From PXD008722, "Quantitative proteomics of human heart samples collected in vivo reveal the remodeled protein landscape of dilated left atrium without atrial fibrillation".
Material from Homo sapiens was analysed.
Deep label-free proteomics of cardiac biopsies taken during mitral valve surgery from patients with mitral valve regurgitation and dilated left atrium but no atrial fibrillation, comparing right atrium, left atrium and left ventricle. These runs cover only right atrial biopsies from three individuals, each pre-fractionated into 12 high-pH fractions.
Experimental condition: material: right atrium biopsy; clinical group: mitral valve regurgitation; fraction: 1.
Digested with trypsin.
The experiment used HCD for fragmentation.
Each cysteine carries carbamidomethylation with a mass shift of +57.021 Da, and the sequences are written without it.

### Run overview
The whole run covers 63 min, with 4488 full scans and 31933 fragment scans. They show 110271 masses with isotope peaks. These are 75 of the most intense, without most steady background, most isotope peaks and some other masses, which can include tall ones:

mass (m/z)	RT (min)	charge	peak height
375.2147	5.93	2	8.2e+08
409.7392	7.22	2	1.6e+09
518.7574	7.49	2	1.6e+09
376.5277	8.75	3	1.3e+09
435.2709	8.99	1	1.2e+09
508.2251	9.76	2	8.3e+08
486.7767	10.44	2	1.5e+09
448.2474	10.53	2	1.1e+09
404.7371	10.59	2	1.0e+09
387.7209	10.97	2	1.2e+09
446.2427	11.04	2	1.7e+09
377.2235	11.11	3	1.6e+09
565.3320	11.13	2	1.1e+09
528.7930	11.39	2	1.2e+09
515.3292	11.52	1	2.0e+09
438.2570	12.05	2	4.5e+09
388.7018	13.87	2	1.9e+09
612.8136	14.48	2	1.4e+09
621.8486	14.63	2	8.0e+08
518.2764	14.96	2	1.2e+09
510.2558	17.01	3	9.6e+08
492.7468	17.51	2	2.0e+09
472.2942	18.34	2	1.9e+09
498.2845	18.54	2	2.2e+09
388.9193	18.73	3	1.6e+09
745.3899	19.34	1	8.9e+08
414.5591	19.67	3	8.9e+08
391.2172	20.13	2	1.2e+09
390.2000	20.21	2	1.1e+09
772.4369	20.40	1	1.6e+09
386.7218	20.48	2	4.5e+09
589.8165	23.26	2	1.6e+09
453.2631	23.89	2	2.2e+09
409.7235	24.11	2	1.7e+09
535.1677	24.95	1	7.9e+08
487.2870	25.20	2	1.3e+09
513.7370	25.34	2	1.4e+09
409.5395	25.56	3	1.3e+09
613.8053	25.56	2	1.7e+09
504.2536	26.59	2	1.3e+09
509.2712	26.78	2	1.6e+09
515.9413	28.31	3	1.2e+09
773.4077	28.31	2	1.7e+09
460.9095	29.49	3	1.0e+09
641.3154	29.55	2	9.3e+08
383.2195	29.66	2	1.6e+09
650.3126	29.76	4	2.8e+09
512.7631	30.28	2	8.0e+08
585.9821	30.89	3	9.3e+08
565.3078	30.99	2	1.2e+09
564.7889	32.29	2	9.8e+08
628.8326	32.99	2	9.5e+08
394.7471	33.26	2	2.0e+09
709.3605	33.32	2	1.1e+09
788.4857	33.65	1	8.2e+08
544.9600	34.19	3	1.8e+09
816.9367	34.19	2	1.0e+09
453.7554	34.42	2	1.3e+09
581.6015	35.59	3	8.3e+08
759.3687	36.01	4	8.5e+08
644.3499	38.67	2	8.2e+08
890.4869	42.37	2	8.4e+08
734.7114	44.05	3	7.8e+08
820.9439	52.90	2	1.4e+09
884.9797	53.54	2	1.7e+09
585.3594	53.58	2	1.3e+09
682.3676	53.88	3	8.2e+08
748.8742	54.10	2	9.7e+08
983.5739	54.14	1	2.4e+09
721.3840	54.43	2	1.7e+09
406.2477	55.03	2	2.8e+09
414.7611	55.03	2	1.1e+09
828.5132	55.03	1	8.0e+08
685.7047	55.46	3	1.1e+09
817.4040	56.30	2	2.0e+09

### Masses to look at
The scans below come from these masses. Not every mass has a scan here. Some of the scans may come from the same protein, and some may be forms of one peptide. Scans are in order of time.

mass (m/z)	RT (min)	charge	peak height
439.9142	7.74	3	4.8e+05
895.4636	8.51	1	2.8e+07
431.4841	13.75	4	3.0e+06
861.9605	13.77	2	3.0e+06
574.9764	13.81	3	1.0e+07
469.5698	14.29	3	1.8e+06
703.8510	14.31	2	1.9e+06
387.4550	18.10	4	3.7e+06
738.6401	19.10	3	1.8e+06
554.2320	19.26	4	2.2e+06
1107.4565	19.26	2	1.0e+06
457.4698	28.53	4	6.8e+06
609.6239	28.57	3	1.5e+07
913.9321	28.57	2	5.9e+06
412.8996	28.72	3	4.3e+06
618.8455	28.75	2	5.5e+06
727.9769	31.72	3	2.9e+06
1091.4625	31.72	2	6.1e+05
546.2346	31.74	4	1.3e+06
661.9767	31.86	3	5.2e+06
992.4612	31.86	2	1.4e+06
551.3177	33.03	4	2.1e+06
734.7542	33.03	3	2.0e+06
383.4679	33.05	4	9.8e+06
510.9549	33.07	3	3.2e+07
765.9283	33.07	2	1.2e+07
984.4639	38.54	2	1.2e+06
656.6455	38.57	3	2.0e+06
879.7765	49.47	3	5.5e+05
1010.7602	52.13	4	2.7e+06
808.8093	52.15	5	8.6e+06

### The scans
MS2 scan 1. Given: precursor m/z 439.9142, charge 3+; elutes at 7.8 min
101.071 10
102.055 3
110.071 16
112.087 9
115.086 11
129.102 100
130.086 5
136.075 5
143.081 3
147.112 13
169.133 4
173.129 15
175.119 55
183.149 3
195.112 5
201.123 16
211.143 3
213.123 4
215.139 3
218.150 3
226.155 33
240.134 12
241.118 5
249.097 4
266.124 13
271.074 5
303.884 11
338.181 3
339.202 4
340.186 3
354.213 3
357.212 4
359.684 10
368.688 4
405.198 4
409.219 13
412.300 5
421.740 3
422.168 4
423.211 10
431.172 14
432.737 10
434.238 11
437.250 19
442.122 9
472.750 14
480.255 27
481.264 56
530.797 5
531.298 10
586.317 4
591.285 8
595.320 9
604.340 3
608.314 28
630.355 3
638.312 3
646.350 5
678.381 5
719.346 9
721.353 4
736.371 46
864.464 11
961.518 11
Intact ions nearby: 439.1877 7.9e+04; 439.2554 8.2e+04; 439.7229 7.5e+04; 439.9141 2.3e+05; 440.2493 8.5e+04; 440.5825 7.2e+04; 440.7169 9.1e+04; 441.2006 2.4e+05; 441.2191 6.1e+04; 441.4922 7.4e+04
Assignments: 175.119: y1 +R; 338.181: y2 +Y; 409.219: y3 +A; 480.255: y4 +A; 608.314: y5 +Q; 736.371: y6 +Q; 368.688: y6²⁺; 864.464: y7 +K; 432.737: y7²⁺; 961.518: y8 +P; 481.264: y8²⁺; 530.797: y9²⁺ +V; 595.320: y10²⁺ +E; 357.212: b3 +KEV; 591.285: y5-NH3; 719.346: y6-NH3; 472.750: y8-NH3²⁺; 586.317: y10-H2O²⁺; 240.134: b2-H2O; 241.118: b2-NH3; 339.202: b3-H2O; 340.186: b3-NH3; 434.238: precursor-NH3³⁺; 115.086: int(AA-CO); 143.081: int(AA); 226.155: int(PK); 354.213: int(PKQ); 101.071: imm Q; 102.055: imm E; 112.087: imm R-NH3; 136.075: imm Y
Leading candidate: KEVPKQQAAYR, probability 99%
From: Protein RCC2 (RCC2, Q9P258)

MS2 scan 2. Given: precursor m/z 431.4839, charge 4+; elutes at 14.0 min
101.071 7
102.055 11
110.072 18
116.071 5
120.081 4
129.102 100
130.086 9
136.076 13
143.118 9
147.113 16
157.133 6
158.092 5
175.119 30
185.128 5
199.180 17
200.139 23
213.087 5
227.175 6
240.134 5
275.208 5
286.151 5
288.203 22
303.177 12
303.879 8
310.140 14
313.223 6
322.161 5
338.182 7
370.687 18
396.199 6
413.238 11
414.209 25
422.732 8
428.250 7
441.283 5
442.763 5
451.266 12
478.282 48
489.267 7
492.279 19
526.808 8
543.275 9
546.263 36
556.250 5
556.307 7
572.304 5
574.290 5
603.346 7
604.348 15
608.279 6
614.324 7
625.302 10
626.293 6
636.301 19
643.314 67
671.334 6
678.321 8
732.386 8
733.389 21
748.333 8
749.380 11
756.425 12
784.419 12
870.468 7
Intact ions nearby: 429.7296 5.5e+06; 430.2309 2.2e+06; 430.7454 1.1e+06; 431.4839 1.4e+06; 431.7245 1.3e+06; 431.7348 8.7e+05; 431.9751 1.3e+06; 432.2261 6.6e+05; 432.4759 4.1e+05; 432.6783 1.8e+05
Assignments: 175.119: y1 +R; 303.177: y2 +Q; 546.263: y4 +DQ; 643.314: y5 +P; 322.161: y5²⁺; 370.687: y6²⁺ +P; 200.139: b2 +AK; 313.223: b3 +I; 441.283: b4 +Q; 556.307: b5 +D; 870.468: b8 +KEG; 492.279: b9²⁺ +I; 158.092: y1-NH3; 286.151: y2-NH3; 414.209: y3-NH3; 625.302: y5-H2O; 626.293: y5-NH3; 310.140: int(PPD); 428.250: int(KEGI); 101.071: imm Q; 102.055: imm E
Leading candidate: AKIQDKEGIPPDQQR, probability 99%
From: Ubiquitin-ribosomal protein eS31 fusion protein (RPS27A, P62979) (or a close relative)

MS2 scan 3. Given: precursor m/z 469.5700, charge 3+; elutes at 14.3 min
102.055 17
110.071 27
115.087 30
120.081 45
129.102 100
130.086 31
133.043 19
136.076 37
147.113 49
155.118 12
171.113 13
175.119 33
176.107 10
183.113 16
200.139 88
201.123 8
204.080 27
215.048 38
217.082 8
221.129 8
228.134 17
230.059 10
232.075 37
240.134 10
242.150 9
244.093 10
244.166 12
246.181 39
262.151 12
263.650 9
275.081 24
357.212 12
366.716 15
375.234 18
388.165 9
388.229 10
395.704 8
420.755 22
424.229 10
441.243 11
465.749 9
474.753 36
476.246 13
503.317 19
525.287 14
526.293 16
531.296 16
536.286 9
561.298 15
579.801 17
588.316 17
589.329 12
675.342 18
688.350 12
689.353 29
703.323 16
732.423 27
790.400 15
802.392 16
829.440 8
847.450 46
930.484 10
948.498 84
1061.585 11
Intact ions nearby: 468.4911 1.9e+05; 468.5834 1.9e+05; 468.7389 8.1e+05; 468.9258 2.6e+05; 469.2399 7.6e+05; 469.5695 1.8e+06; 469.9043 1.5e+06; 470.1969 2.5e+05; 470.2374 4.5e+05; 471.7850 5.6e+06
Assignments: 147.113: y1 +K; 246.181: y2 +V; 503.317: y4 +KE; 732.423: y6 +TQ; 366.716: y6²⁺; 847.450: y7 +D; 424.229: y7²⁺; 948.498: y8 +T; 474.753: y8²⁺; 1061.585: y9 +L; 531.296: y9²⁺; 588.316: y10²⁺ +N; 232.075: b2 +AC; 129.102: y1-H2O; 130.086: y1-NH3; 357.212: y3-H2O; 829.440: y7-H2O; 930.484: y8-H2O; 465.749: y8-H2O²⁺; 579.801: y10-NH3²⁺; 204.080: a2; 388.165: int(CNL); 102.055: imm E; 133.043: imm C(cam)
Leading candidate: ACNLTDTQKEVK, probability 99%
From: Lysine-specific demethylase 3B (KDM3B, Q7LBC6)

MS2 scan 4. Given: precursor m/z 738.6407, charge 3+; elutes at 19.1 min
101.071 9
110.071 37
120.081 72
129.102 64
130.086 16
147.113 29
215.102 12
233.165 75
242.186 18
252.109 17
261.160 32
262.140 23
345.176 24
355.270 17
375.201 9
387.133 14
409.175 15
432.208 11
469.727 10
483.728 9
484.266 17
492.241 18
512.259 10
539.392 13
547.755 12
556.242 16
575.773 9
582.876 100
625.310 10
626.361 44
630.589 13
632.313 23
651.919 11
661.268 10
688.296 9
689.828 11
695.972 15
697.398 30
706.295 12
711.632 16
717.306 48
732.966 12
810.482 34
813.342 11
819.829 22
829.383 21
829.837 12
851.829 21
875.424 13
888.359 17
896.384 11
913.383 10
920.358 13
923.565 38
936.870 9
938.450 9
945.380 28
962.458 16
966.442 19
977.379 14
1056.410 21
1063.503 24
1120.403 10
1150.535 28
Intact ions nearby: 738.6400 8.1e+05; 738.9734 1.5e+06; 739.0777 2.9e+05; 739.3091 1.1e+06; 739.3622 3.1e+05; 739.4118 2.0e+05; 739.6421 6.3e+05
Assignments: 147.113: y1 +K; 262.140: y2 +D; 409.175: y3 +M(+15.99); 556.242: y4 +F; 813.342: y6 +QE; 1120.403: y8 +CM(+15.99); 851.829: y13²⁺; 920.358: y14²⁺ +H; 977.379: y15²⁺ +N; 651.919: y15³⁺; 261.160: b2 +FL; 375.201: b3 +N; 512.259: b4 +H; 829.383: b7 +STE; 966.442: b8 +H; 483.728: b8²⁺; 547.755: b9²⁺ +Q; 829.837: b13²⁺; 129.102: y1-H2O; 130.086: y1-NH3; 345.176: y3-CH4SO; 492.241: y4-CH4SO; 896.384: y7-CH4SO; 1056.410: y8-CH4SO; 819.829: y13-CH4SO²⁺; 888.359: y14-CH4SO²⁺; 945.380: y15-CH4SO²⁺; 233.165: a2; 484.266: a4; 938.450: a8; 717.306: precursor-CH4SO³⁺; 732.966: precursor-NH3³⁺; 101.071: imm Q; 110.071: imm H; 120.081: imm F
Leading candidate: FLNHSTEHQCM(+15.99)QEFM(+15.99)DK, probability 99%
From: Histamine N-methyltransferase (HNMT, P50135)

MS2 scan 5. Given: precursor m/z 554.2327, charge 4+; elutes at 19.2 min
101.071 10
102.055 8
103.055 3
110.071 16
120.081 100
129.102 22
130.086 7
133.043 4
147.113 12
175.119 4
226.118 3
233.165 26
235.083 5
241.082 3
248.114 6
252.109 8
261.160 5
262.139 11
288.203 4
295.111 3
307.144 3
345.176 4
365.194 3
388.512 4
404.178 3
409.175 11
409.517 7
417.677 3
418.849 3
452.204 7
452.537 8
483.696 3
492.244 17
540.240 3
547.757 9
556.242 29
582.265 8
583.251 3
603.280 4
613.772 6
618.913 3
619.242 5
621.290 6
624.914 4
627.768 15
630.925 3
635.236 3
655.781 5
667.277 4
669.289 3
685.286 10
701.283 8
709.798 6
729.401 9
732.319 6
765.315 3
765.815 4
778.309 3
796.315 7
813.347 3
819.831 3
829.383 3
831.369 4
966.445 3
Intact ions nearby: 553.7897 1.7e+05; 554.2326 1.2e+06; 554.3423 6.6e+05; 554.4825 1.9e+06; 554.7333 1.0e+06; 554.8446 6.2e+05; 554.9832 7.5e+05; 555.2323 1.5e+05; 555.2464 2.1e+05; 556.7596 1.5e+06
Same neutral mass as scan 4, in a different charge state and at about the same time. Recurring here: that scan's b7, b8, b9²⁺, y1, y2, y3, y4 and y6.
Assignments: 147.113: y1 +K; 262.139: y2 +D; 409.175: y3 +M(+15.99); 556.242: y4 +F; 685.286: y5 +E; 813.347: y6 +Q; 261.160: b2 +FL; 829.383: b7; 966.445: b8 +H; 547.757: b9²⁺ +Q; 627.768: b10²⁺ +C; 418.849: b10³⁺; 701.283: b11²⁺ +M(+15.99); 765.315: b12²⁺ +Q; 129.102: y1-H2O; 130.086: y1-NH3; 345.176: y3-CH4SO; 492.244: y4-CH4SO; 621.290: y5-CH4SO; 667.277: y5-H2O; 796.315: y6-NH3; 582.265: b5-NH3; 233.165: a2; 252.109: int(NH); 295.111: int(FM(+15.99)); 365.194: int(LNH); 101.071: imm Q; 102.055: imm E; 110.071: imm H; 120.081: imm F; 133.043: imm C(cam); 765.815: b12²⁺ 13C
Leading candidate: FLNHSTEHQCM(+15.99)QEFM(+15.99)DK, probability 99%
From: Histamine N-methyltransferase (HNMT, P50135)

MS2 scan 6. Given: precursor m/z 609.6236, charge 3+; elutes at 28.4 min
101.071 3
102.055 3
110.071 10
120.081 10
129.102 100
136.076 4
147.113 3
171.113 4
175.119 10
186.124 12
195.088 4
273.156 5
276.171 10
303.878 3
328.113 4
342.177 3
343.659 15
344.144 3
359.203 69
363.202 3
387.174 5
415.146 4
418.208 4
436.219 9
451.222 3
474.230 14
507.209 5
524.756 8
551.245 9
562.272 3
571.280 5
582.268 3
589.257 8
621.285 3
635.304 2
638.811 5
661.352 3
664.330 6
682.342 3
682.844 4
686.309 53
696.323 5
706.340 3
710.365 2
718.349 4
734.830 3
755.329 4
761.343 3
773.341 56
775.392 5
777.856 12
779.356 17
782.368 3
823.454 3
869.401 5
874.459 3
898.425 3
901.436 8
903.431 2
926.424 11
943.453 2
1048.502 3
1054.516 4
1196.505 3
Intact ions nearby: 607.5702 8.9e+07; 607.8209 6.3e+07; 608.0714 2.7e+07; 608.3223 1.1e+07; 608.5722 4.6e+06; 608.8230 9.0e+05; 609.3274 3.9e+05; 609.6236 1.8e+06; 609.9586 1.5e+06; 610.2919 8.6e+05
Assignments: 175.119: y1 +R; 359.203: y3 +PS; 474.230: y4 +D; 589.257: y5 +D; 686.309: y6 +P; 343.659: y6²⁺; 773.341: y7 +S; 387.174: y7²⁺; 901.436: y8 +K; 451.222: y8²⁺; 1048.502: y9 +F; 524.756: y9²⁺; 582.268: y10²⁺ +D; 638.811: y11²⁺ +L; 696.323: y12²⁺ +D; 777.856: y13²⁺ +Y; 273.156: b3 +SGK; 436.219: b4 +Y; 551.245: b5 +D; 664.330: b6 +L; 779.356: b7 +D; 926.424: b8 +F; 1054.516: b9 +K; 571.280: b10²⁺ +S; 734.830: b13²⁺ +PDD; 342.177: y3-NH3; 755.329: y7-H2O; 418.208: b4-H2O; 761.343: b7-H2O; 562.272: b10-H2O²⁺; 898.425: a8; 186.124: int(GK); 276.171: int(FK); 328.113: int(PDD); 344.144: int(DLD); 363.202: int(FKS); 415.146: int(SPDD); 507.209: int(YDLD); 120.081: imm F; 136.076: imm Y
Leading candidate: SGKYDLDFKSPDDPSR, probability 99%
From: Alpha-enolase (ENO1, P06733)
Likely interfering peptide: KAHLMEIQVNGGTVAEK, 3+, precursor 608.99. Ions: 147.113: y1; 661.352: y7; 710.365: b6; 775.392: y8; 874.459: y9

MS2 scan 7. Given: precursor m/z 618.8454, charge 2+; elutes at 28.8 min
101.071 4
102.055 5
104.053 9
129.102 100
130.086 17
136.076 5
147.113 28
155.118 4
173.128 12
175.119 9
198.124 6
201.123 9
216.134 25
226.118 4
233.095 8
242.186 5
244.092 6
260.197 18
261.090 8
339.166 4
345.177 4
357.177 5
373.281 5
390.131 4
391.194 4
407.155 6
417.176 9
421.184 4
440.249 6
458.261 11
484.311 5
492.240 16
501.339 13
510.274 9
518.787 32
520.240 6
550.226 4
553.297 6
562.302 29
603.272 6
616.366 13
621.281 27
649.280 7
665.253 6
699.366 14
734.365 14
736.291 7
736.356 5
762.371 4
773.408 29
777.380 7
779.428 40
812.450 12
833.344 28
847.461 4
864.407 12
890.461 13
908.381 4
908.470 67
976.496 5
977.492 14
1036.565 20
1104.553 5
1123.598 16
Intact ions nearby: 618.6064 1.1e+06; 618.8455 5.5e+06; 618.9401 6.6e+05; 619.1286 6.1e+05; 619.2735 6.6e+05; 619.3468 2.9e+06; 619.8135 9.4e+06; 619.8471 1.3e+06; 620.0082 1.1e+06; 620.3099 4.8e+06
Assignments: 147.113: y1 +K; 260.197: y2 +L; 373.281: y3 +L; 501.339: y4 +Q; 616.366: y5 +D; 779.428: y6 +Y; 908.470: y7 +E; 1036.565: y8 +K; 518.787: y8²⁺; 1123.598: y9 +S; 562.302: y9²⁺; 201.123: b2 +LS; 458.261: b4 +KE; 736.356: b6 +YD; 864.407: b7 +Q; 977.492: b8 +L; 129.102: y1-H2O; 130.086: y1-NH3; 242.186: y2-H2O; 484.311: y4-NH3; 890.461: y7-H2O; 510.274: y8-NH3²⁺; 553.297: y9-H2O²⁺; 440.249: b4-H2O; 173.128: a2; 198.124: int(SK-H2O); 216.134: int(SK); 244.092: int(DQ); 345.177: int(SKE); 357.177: int(DQL); 407.155: int(YDQ); 520.240: int(YDQL); 101.071: imm Q; 102.055: imm E; 136.076: imm Y
Leading candidate: LSKEYDQLLK, probability 99%
From: B-cell receptor-associated protein 29 (BCAP29, Q9UHQ4)

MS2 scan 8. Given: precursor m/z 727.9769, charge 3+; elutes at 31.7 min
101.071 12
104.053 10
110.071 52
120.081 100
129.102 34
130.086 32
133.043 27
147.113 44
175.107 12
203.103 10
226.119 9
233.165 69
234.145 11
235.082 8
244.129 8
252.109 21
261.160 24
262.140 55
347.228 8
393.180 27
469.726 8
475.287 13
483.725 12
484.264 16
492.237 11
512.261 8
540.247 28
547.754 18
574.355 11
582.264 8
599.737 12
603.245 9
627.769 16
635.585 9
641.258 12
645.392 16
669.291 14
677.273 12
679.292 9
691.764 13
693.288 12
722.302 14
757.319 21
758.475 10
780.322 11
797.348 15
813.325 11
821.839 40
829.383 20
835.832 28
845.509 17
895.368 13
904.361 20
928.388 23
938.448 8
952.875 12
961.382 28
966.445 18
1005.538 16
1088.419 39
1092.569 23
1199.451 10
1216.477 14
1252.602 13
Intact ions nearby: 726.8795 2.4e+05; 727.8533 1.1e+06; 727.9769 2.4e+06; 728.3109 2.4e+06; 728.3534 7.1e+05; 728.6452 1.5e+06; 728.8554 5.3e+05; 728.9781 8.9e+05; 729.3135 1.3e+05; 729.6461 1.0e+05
Relative to scan 4, the neutral mass is about 31.99 Da lighter. Shared peaks include that scan's b2, b4, b7, b8, b8²⁺, b9²⁺, y1 and y2. Moved by the same mass, divided by the ion's charge: scan 4's y8 to 1088.419, y13²⁺ to 835.832, y14²⁺ to 904.361, y15²⁺ to 961.382, y15³⁺ to 641.258.
Assignments: 147.113: y1 +K; 262.140: y2 +D; 393.180: y3 +M; 540.247: y4 +F; 669.291: y5 +E; 797.348: y6 +Q; 928.388: y7 +M; 1088.419: y8 +C; 1216.477: y9 +Q; 677.273: y10²⁺ +H; 835.832: y13²⁺ +STE; 904.361: y14²⁺ +H; 603.245: y14³⁺; 961.382: y15²⁺ +N; 641.258: y15³⁺; 261.160: b2 +FL; 512.261: b4 +NH; 829.383: b7 +STE; 966.445: b8 +H; 483.725: b8²⁺; 547.754: b9²⁺ +Q; 627.769: b10²⁺ +C; 693.288: b11²⁺ +M; 757.319: b12²⁺ +Q; 821.839: b13²⁺ +E; 895.368: b14²⁺ +F; 129.102: y1-H2O; 130.086: y1-NH3; 244.129: y2-H2O; 780.322: y6-NH3; 1199.451: y9-NH3; 599.737: y9-H2O²⁺; 952.875: y15-NH3²⁺; 582.264: b5-NH3; 813.325: b13-NH3²⁺; 233.165: a2; 484.264: a4; 938.448: a8; 722.302: precursor-NH3³⁺; 252.109: int(NH); 101.071: imm Q; 104.053: imm M; 110.071: imm H; 120.081: imm F; 133.043: imm C(cam)
Leading candidate: FLNHSTEHQCMQEFMDK, probability 99%
From: Histamine N-methyltransferase (HNMT, P50135)

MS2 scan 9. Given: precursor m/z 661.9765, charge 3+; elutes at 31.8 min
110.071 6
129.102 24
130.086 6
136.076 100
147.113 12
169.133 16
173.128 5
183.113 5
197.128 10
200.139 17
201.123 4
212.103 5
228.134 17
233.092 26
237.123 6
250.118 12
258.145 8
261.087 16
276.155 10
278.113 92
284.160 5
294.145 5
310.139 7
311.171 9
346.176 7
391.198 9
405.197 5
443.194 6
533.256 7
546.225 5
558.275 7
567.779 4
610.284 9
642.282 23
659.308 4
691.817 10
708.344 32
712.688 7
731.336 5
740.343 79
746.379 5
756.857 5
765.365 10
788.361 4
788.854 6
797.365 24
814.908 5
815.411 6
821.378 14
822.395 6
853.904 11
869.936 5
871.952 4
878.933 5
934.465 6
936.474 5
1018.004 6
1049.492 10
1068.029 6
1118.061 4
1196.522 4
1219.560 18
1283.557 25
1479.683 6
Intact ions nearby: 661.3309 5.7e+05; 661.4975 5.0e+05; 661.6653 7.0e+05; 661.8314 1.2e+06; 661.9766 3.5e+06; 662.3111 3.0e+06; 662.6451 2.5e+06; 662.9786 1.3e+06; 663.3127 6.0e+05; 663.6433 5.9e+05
Assignments: 147.113: y1 +K; 276.155: y2 +E; 405.197: y3 +E; 533.256: y4 +Q; 821.378: y6 +CK; 934.465: y7 +I; 1049.492: y8 +D; 1196.522: y9 +M(+15.99); 1283.557: y10 +S; 642.282: y10²⁺; 691.817: y11²⁺ +V; 1479.683: y12 +P; 740.343: y12²⁺; 797.365: y13²⁺ +N; 853.904: y14²⁺ +I; 278.113: b2 +YN; 391.198: b3 +I; 129.102: y1-H2O; 130.086: y1-NH3; 258.145: y2-H2O; 1219.560: y10-CH4SO; 610.284: y10-CH4SO²⁺; 708.344: y12-CH4SO²⁺; 731.336: y12-H2O²⁺; 765.365: y13-CH4SO²⁺; 788.361: y13-H2O²⁺; 788.854: y13-NH3²⁺; 261.087: b2-NH3; 250.118: a2; 169.133: int(PV-CO); 197.128: int(PV); 200.139: int(NI-CO); 212.103: int(NP); 228.134: int(NI); 284.160: int(PVS); 311.171: int(NPV); 546.225: int(PVSM(+15.99)D); 659.308: int(PVSM(+15.99)DI); 136.076: imm Y
Leading candidate: YNINPVSM(+15.99)DICKQEEK, probability 99%
From: Alpha-aminoadipic semialdehyde synthase, mitochondrial (AASS, Q9UDR5)

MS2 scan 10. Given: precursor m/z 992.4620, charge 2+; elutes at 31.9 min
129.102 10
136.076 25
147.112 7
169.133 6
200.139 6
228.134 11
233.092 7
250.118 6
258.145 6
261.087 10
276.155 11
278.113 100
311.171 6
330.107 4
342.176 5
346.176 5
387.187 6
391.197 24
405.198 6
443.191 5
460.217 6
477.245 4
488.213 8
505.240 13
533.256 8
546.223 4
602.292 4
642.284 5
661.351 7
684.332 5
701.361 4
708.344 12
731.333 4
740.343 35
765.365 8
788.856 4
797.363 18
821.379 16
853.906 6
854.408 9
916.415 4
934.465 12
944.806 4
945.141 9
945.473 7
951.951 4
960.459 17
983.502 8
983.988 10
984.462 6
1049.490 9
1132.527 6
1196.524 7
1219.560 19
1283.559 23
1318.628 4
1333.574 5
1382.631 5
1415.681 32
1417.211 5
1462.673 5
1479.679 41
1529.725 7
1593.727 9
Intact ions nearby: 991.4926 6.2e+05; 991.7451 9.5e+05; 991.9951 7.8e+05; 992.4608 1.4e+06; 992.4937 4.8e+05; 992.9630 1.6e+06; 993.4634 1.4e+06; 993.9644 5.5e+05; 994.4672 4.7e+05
The same neutral mass as scan 9, at another charge and at about the same time. The peaks in common include scan 9's y8, y9, y10, y10²⁺, y12, y12²⁺, y13²⁺ and y14²⁺.
Assignments: 147.112: y1 +K; 276.155: y2 +E; 405.198: y3 +E; 533.256: y4 +Q; 661.351: y5 +K; 821.379: y6 +C; 934.465: y7 +I; 1049.490: y8 +D; 1196.524: y9 +M(+15.99); 1283.559: y10 +S; 642.284: y10²⁺; 1382.631: y11 +V; 1479.679: y12 +P; 740.343: y12²⁺; 1593.727: y13 +N; 797.363: y13²⁺; 853.906: y14²⁺ +I; 278.113: b2 +YN; 391.197: b3 +I; 505.240: b4 +N; 602.292: b5 +P; 701.361: b6 +V; 129.102: y1-H2O; 258.145: y2-H2O; 387.187: y3-H2O; 1132.527: y9-CH4SO; 1219.560: y10-CH4SO; 1318.628: y11-CH4SO; 1415.681: y12-CH4SO; 708.344: y12-CH4SO²⁺; 731.333: y12-H2O²⁺; 1529.725: y13-CH4SO; 765.365: y13-CH4SO²⁺; 788.856: y13-NH3²⁺; 261.087: b2-NH3; 488.213: b4-NH3; 684.332: b6-NH3; 250.118: a2; 477.245: a4; 960.459: precursor-CH4SO²⁺; 200.139: int(NI-CO); 228.134: int(NI); 311.171: int(NPV); 342.176: int(NIN); 546.223: int(PVSM(+15.99)D); 136.076: imm Y; 854.408: y14²⁺ 13C
Leading candidate: YNINPVSM(+15.99)DICKQEEK, probability 99%
From: Alpha-aminoadipic semialdehyde synthase, mitochondrial (AASS, Q9UDR5)

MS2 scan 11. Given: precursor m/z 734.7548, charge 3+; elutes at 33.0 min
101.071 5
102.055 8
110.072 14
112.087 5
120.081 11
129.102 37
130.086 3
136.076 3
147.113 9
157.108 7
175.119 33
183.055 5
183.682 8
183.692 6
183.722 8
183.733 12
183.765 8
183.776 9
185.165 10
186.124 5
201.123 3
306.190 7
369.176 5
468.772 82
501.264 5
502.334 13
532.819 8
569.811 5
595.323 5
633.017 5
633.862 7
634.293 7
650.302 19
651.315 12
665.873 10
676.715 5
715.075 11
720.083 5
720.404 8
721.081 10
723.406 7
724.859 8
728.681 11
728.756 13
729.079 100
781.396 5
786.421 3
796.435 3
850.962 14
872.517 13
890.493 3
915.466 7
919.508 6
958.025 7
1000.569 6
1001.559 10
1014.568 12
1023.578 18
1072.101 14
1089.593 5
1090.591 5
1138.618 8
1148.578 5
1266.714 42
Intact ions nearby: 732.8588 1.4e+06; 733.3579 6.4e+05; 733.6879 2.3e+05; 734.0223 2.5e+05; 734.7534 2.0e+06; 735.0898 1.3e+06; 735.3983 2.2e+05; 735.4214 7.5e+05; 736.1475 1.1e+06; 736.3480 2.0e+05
Assignments: 175.119: y1 +R; 502.334: y4 +TLL; 872.517: y8; 1001.559: y9 +E; 1138.618: y10 +H; 569.811: y10²⁺; 1266.714: y11 +K; 633.862: y11²⁺; 796.435: y14²⁺ +PLD; 1023.578: y19²⁺; 306.190: b6²⁺; 468.772: b9²⁺ +PLD; 532.819: b10²⁺ +K; 665.873: b12²⁺ +HE; 850.962: b16²⁺; 958.025: b18²⁺ +TL; 1014.568: b19²⁺ +L; 157.108: y1-H2O; 919.508: b9-NH3; 728.756: precursor-H2O³⁺; 729.079: precursor-NH3³⁺; 102.055: imm E; 110.072: imm H; 112.087: imm R-NH3
Leading candidate: RAAVGRPLDKHEGALETLLR, probability 90%
From: Programmed cell death 6-interacting protein (PDCD6IP, Q8WUM4)

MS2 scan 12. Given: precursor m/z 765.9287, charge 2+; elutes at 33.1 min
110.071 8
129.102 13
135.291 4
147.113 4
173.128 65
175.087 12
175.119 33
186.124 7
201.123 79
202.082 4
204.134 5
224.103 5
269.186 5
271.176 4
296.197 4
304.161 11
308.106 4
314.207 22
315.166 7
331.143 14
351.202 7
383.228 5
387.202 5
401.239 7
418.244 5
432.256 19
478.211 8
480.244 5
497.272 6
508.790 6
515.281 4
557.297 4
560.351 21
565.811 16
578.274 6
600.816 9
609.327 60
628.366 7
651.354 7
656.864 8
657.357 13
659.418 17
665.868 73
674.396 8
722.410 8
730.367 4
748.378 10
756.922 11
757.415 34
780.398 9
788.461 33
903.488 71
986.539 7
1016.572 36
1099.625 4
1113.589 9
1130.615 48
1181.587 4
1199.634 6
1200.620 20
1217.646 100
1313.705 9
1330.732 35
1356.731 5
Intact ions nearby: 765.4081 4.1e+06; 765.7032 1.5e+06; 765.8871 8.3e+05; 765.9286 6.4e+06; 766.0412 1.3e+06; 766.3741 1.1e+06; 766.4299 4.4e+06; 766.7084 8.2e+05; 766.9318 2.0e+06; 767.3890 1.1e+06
Assignments: 175.119: y1 +R; 304.161: y2 +E; 432.256: y3 +K; 560.351: y4 +K; 659.418: y5 +V; 788.461: y6 +E; 903.488: y7 +D; 1016.572: y8 +L; 508.790: y8²⁺; 1130.615: y9 +N; 565.811: y9²⁺; 1217.646: y10 +S; 609.327: y10²⁺; 1330.732: y11 +L; 665.868: y11²⁺; 722.410: y12²⁺ +L; 201.123: b2 +SL; 314.207: b3 +L; 401.239: b4 +S; 515.281: b5 +N; 628.366: b6 +L; 1356.731: b12; 1113.589: y9-NH3; 557.297: y9-NH3²⁺; 1199.634: y10-H2O; 1200.620: y10-NH3; 600.816: y10-NH3²⁺; 1313.705: y11-NH3; 656.864: y11-H2O²⁺; 657.357: y11-NH3²⁺; 296.197: b3-H2O; 383.228: b4-H2O; 497.272: b5-H2O; 173.128: a2; 756.922: precursor-H2O²⁺; 757.415: precursor-NH3²⁺; 202.082: int(SN); 315.166: int(LSN)
Leading candidate: SLLSNLDEVKKER, probability 99%
From: Programmed cell death 6-interacting protein (PDCD6IP, Q8WUM4)

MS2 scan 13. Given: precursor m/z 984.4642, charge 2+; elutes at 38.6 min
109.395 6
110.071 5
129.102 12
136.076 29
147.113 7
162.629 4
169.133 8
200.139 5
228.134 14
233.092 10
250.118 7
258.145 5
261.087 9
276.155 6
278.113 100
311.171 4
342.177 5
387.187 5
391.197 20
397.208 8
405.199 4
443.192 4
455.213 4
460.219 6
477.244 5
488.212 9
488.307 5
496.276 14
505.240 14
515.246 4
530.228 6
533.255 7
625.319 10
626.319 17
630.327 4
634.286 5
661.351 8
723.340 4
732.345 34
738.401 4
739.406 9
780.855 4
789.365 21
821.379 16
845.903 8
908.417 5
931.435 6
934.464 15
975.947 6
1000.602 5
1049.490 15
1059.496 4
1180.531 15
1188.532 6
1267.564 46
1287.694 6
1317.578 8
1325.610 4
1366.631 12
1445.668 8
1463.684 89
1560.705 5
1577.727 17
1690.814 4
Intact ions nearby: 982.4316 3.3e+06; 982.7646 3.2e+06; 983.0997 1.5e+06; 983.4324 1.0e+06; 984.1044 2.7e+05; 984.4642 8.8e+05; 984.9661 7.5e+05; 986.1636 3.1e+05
Compared with scan 9, the neutral mass is about 15.99 Da lighter. Recurring here: that scan's b3, y1, y2, y3, y4, y6, y7 and y8. Shifted by that mass, divided by the ion's charge: that scan's y9 to 1180.531, y10 to 1267.564, y10²⁺ to 634.286, y12 to 1463.684, y12²⁺ to 732.345.
Assignments: 147.113: y1 +K; 276.155: y2 +E; 405.199: y3 +E; 533.255: y4 +Q; 661.351: y5 +K; 821.379: y6 +C; 934.464: y7 +I; 1049.490: y8 +D; 1180.531: y9 +M; 1267.564: y10 +S; 634.286: y10²⁺; 1366.631: y11 +V; 1463.684: y12 +P; 732.345: y12²⁺; 1577.727: y13 +N; 789.365: y13²⁺; 1690.814: y14 +I; 845.903: y14²⁺; 278.113: b2 +YN; 391.197: b3 +I; 505.240: b4 +N; 129.102: y1-H2O; 258.145: y2-H2O; 387.187: y3-H2O; 515.246: y4-H2O; 1445.668: y12-H2O; 723.340: y12-H2O²⁺; 1560.705: y13-NH3; 780.855: y13-NH3²⁺; 261.087: b2-NH3; 488.212: b4-NH3; 250.118: a2; 477.244: a4; 975.947: precursor-NH3²⁺; 200.139: int(NI-CO); 228.134: int(NI); 311.171: int(NPV); 342.177: int(NIN); 530.228: int(PVSMD); 136.076: imm Y
Leading candidate: YNINPVSMDICKQEEK, probability 99%
From: Alpha-aminoadipic semialdehyde synthase, mitochondrial (AASS, Q9UDR5)

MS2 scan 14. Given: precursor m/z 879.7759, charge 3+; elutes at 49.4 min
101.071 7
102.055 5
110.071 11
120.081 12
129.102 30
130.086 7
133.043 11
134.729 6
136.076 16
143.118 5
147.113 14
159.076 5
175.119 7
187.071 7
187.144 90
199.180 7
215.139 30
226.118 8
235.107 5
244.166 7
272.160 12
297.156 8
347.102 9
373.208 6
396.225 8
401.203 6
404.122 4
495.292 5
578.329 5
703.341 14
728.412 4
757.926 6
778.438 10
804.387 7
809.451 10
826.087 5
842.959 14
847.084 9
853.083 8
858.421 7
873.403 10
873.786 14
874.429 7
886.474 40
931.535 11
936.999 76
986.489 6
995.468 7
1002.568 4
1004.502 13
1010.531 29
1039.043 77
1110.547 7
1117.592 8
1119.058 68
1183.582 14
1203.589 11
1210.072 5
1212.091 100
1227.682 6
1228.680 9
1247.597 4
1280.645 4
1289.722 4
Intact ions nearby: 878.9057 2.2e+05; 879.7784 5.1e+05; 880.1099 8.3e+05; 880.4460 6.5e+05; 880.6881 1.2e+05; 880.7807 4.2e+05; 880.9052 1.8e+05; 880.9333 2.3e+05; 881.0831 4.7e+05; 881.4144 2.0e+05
Assignments: 175.119: y1 +R; 931.535: y9; 1002.568: y10 +A; 1227.682: y12 +PQ; 778.438: y15²⁺ +TAR; 842.959: y16²⁺ +Q(+0.98); 886.474: y17²⁺ +S; 936.999: y18²⁺ +T; 1010.531: y19²⁺ +F; 1039.043: y20²⁺ +G; 1119.058: y21²⁺ +C; 1183.582: y22²⁺ +E; 1212.091: y23²⁺ +G; 215.139: b2 +TL; 272.160: b3 +G; 401.203: b4 +E; 1110.547: y21-NH3²⁺; 187.144: a2; 244.166: a3; 373.208: a4; 159.076: int(GE-CO); 187.071: int(GE); 226.118: int(PQ); 297.156: int(PQA); 347.102: int(GEC); 404.122: int(GECG); 101.071: imm Q; 102.055: imm E; 120.081: imm F; 133.043: imm C(cam); 1228.680: y12 13C
Leading candidate: TLGECGFTSQ(+0.98)TARPQAPATVGLAFR, probability 90%; TLGECGFTSQTARPQ(+0.98)APATVGLAFR, probability 5%
Same sequence; the site is what is uncertain.
From: Elongin-B (ELOB, Q15370)

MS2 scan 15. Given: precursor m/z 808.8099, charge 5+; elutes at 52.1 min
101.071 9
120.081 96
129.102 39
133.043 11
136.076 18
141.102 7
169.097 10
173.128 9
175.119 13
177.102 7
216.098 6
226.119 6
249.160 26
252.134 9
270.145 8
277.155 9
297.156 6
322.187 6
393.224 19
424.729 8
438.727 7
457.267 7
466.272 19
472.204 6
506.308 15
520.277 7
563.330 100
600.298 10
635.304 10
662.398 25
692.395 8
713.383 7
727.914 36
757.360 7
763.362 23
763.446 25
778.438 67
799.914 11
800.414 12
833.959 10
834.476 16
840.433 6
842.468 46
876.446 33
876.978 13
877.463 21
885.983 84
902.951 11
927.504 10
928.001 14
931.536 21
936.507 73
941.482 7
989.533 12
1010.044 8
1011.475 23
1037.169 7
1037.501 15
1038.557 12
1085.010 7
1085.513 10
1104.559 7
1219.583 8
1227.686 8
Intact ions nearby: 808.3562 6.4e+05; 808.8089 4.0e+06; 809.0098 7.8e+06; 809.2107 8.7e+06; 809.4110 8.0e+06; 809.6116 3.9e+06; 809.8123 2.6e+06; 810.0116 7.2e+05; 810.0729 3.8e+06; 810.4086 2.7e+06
Compared with scan 14, this peptide measures about 1402.71 Da heavier. Shared peaks include scan 14's y1, y9, y12 and y15²⁺.
Assignments: 175.119: y1 +R; 322.187: y2 +F; 393.224: y3 +A; 506.308: y4 +L; 563.330: y5 +G; 662.398: y6 +V; 763.446: y7 +T; 834.476: y8 +A; 931.536: y9 +P; 466.272: y9²⁺; 1227.686: y12 +PQA; 692.395: y13²⁺ +R; 727.914: y14²⁺ +A; 778.438: y15²⁺ +T; 842.468: y16²⁺ +Q; 885.983: y17²⁺ +S; 936.507: y18²⁺ +T; 1010.044: y19²⁺ +F; 1038.557: y20²⁺ +G; 277.155: b2 +LY; 520.277: b4 +KD; 635.304: b5 +D; 763.362: b6 +Q; 876.446: b7 +L; 438.727: b7²⁺; 989.533: b8 +L; 1104.559: b9 +D; 1219.583: b10 +D; 902.951: b16²⁺; 1011.475: b18²⁺ +CG; 1085.010: b19²⁺ +F; 757.360: b20³⁺ +T; 1037.169: b28³⁺; 457.267: y9-H2O²⁺; 833.959: y16-NH3²⁺; 876.978: y17-H2O²⁺; 877.463: y17-NH3²⁺; 927.504: y18-H2O²⁺; 928.001: y18-NH3²⁺; 249.160: a2; 141.102: int(AP-CO); 169.097: int(AP); 216.098: int(SQ); 226.119: int(PQ); 252.134: int(PAT-H2O); 270.145: int(PAT); 297.156: int(PQA); 472.204: int(DDQL); 101.071: imm Q; 120.081: imm F; 133.043: imm C(cam); 136.076: imm Y; 1037.501: b28³⁺ 13C; 1085.513: b19²⁺ 13C
Leading candidate: LYKDDQLLDDGKTLGECGFTSQTARPQAPATVGLAFR, probability 99%
From: Elongin-B (ELOB, Q15370)

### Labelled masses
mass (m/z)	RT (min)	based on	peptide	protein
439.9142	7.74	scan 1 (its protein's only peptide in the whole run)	KEVPKQQAAYR	RCC2 (rests on one peptide)
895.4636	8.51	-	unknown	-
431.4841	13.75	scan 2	AKIQDKEGIPPDQQR	RPS27A (or a close relative)
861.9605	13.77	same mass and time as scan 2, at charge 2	AKIQDKEGIPPDQQR	RPS27A (or a close relative)
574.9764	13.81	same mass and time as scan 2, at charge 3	AKIQDKEGIPPDQQR	RPS27A (or a close relative)
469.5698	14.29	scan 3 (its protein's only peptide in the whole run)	ACNLTDTQKEVK	KDM3B (rests on one peptide)
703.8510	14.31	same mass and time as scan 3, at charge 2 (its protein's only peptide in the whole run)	ACNLTDTQKEVK	KDM3B (rests on one peptide)
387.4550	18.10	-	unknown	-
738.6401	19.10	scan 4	FLNHSTEHQCM(+15.99)QEFM(+15.99)DK	HNMT
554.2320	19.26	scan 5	FLNHSTEHQCM(+15.99)QEFM(+15.99)DK	HNMT
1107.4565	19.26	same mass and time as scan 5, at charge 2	FLNHSTEHQCM(+15.99)QEFM(+15.99)DK	HNMT
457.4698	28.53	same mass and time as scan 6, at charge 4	SGKYDLDFKSPDDPSR	ENO1
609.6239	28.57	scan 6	SGKYDLDFKSPDDPSR	ENO1
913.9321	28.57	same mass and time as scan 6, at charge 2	SGKYDLDFKSPDDPSR	ENO1
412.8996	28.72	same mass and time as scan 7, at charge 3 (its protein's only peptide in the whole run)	LSKEYDQLLK	BCAP29 (rests on one peptide)
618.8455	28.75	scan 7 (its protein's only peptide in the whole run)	LSKEYDQLLK	BCAP29 (rests on one peptide)
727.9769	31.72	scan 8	FLNHSTEHQCMQEFMDK	HNMT
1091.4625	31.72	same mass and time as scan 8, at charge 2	FLNHSTEHQCMQEFMDK	HNMT
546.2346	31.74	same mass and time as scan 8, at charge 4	FLNHSTEHQCMQEFMDK	HNMT
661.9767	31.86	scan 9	YNINPVSM(+15.99)DICKQEEK	AASS
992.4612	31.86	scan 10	YNINPVSM(+15.99)DICKQEEK	AASS
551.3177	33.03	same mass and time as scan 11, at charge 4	RAAVGRPLDKHEGALETLLR	PDCD6IP
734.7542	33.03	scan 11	RAAVGRPLDKHEGALETLLR	PDCD6IP
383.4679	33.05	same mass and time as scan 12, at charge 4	SLLSNLDEVKKER	PDCD6IP
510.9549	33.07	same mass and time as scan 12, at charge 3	SLLSNLDEVKKER	PDCD6IP
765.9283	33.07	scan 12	SLLSNLDEVKKER	PDCD6IP
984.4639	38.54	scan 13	YNINPVSMDICKQEEK	AASS
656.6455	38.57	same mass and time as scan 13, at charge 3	YNINPVSMDICKQEEK	AASS
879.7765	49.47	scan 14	TLGECGFTSQ(+0.98)TARPQAPATVGLAFR (site uncertain)	ELOB
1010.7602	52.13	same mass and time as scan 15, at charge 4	LYKDDQLLDDGKTLGECGFTSQTARPQAPATVGLAFR	ELOB
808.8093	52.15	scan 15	LYKDDQLLDDGKTLGECGFTSQTARPQAPATVGLAFR	ELOB

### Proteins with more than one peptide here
- Scans 11 and 12: 2 peptides of Programmed cell death 6-interacting protein (PDCD6IP, Q8WUM4). These scans cover residues 51-70 and 554-566 of its 868 residues.
- Scans 14 and 15: 2 peptides of Elongin-B (ELOB, Q15370). These scans cover residues 44-80 of its 118 residues.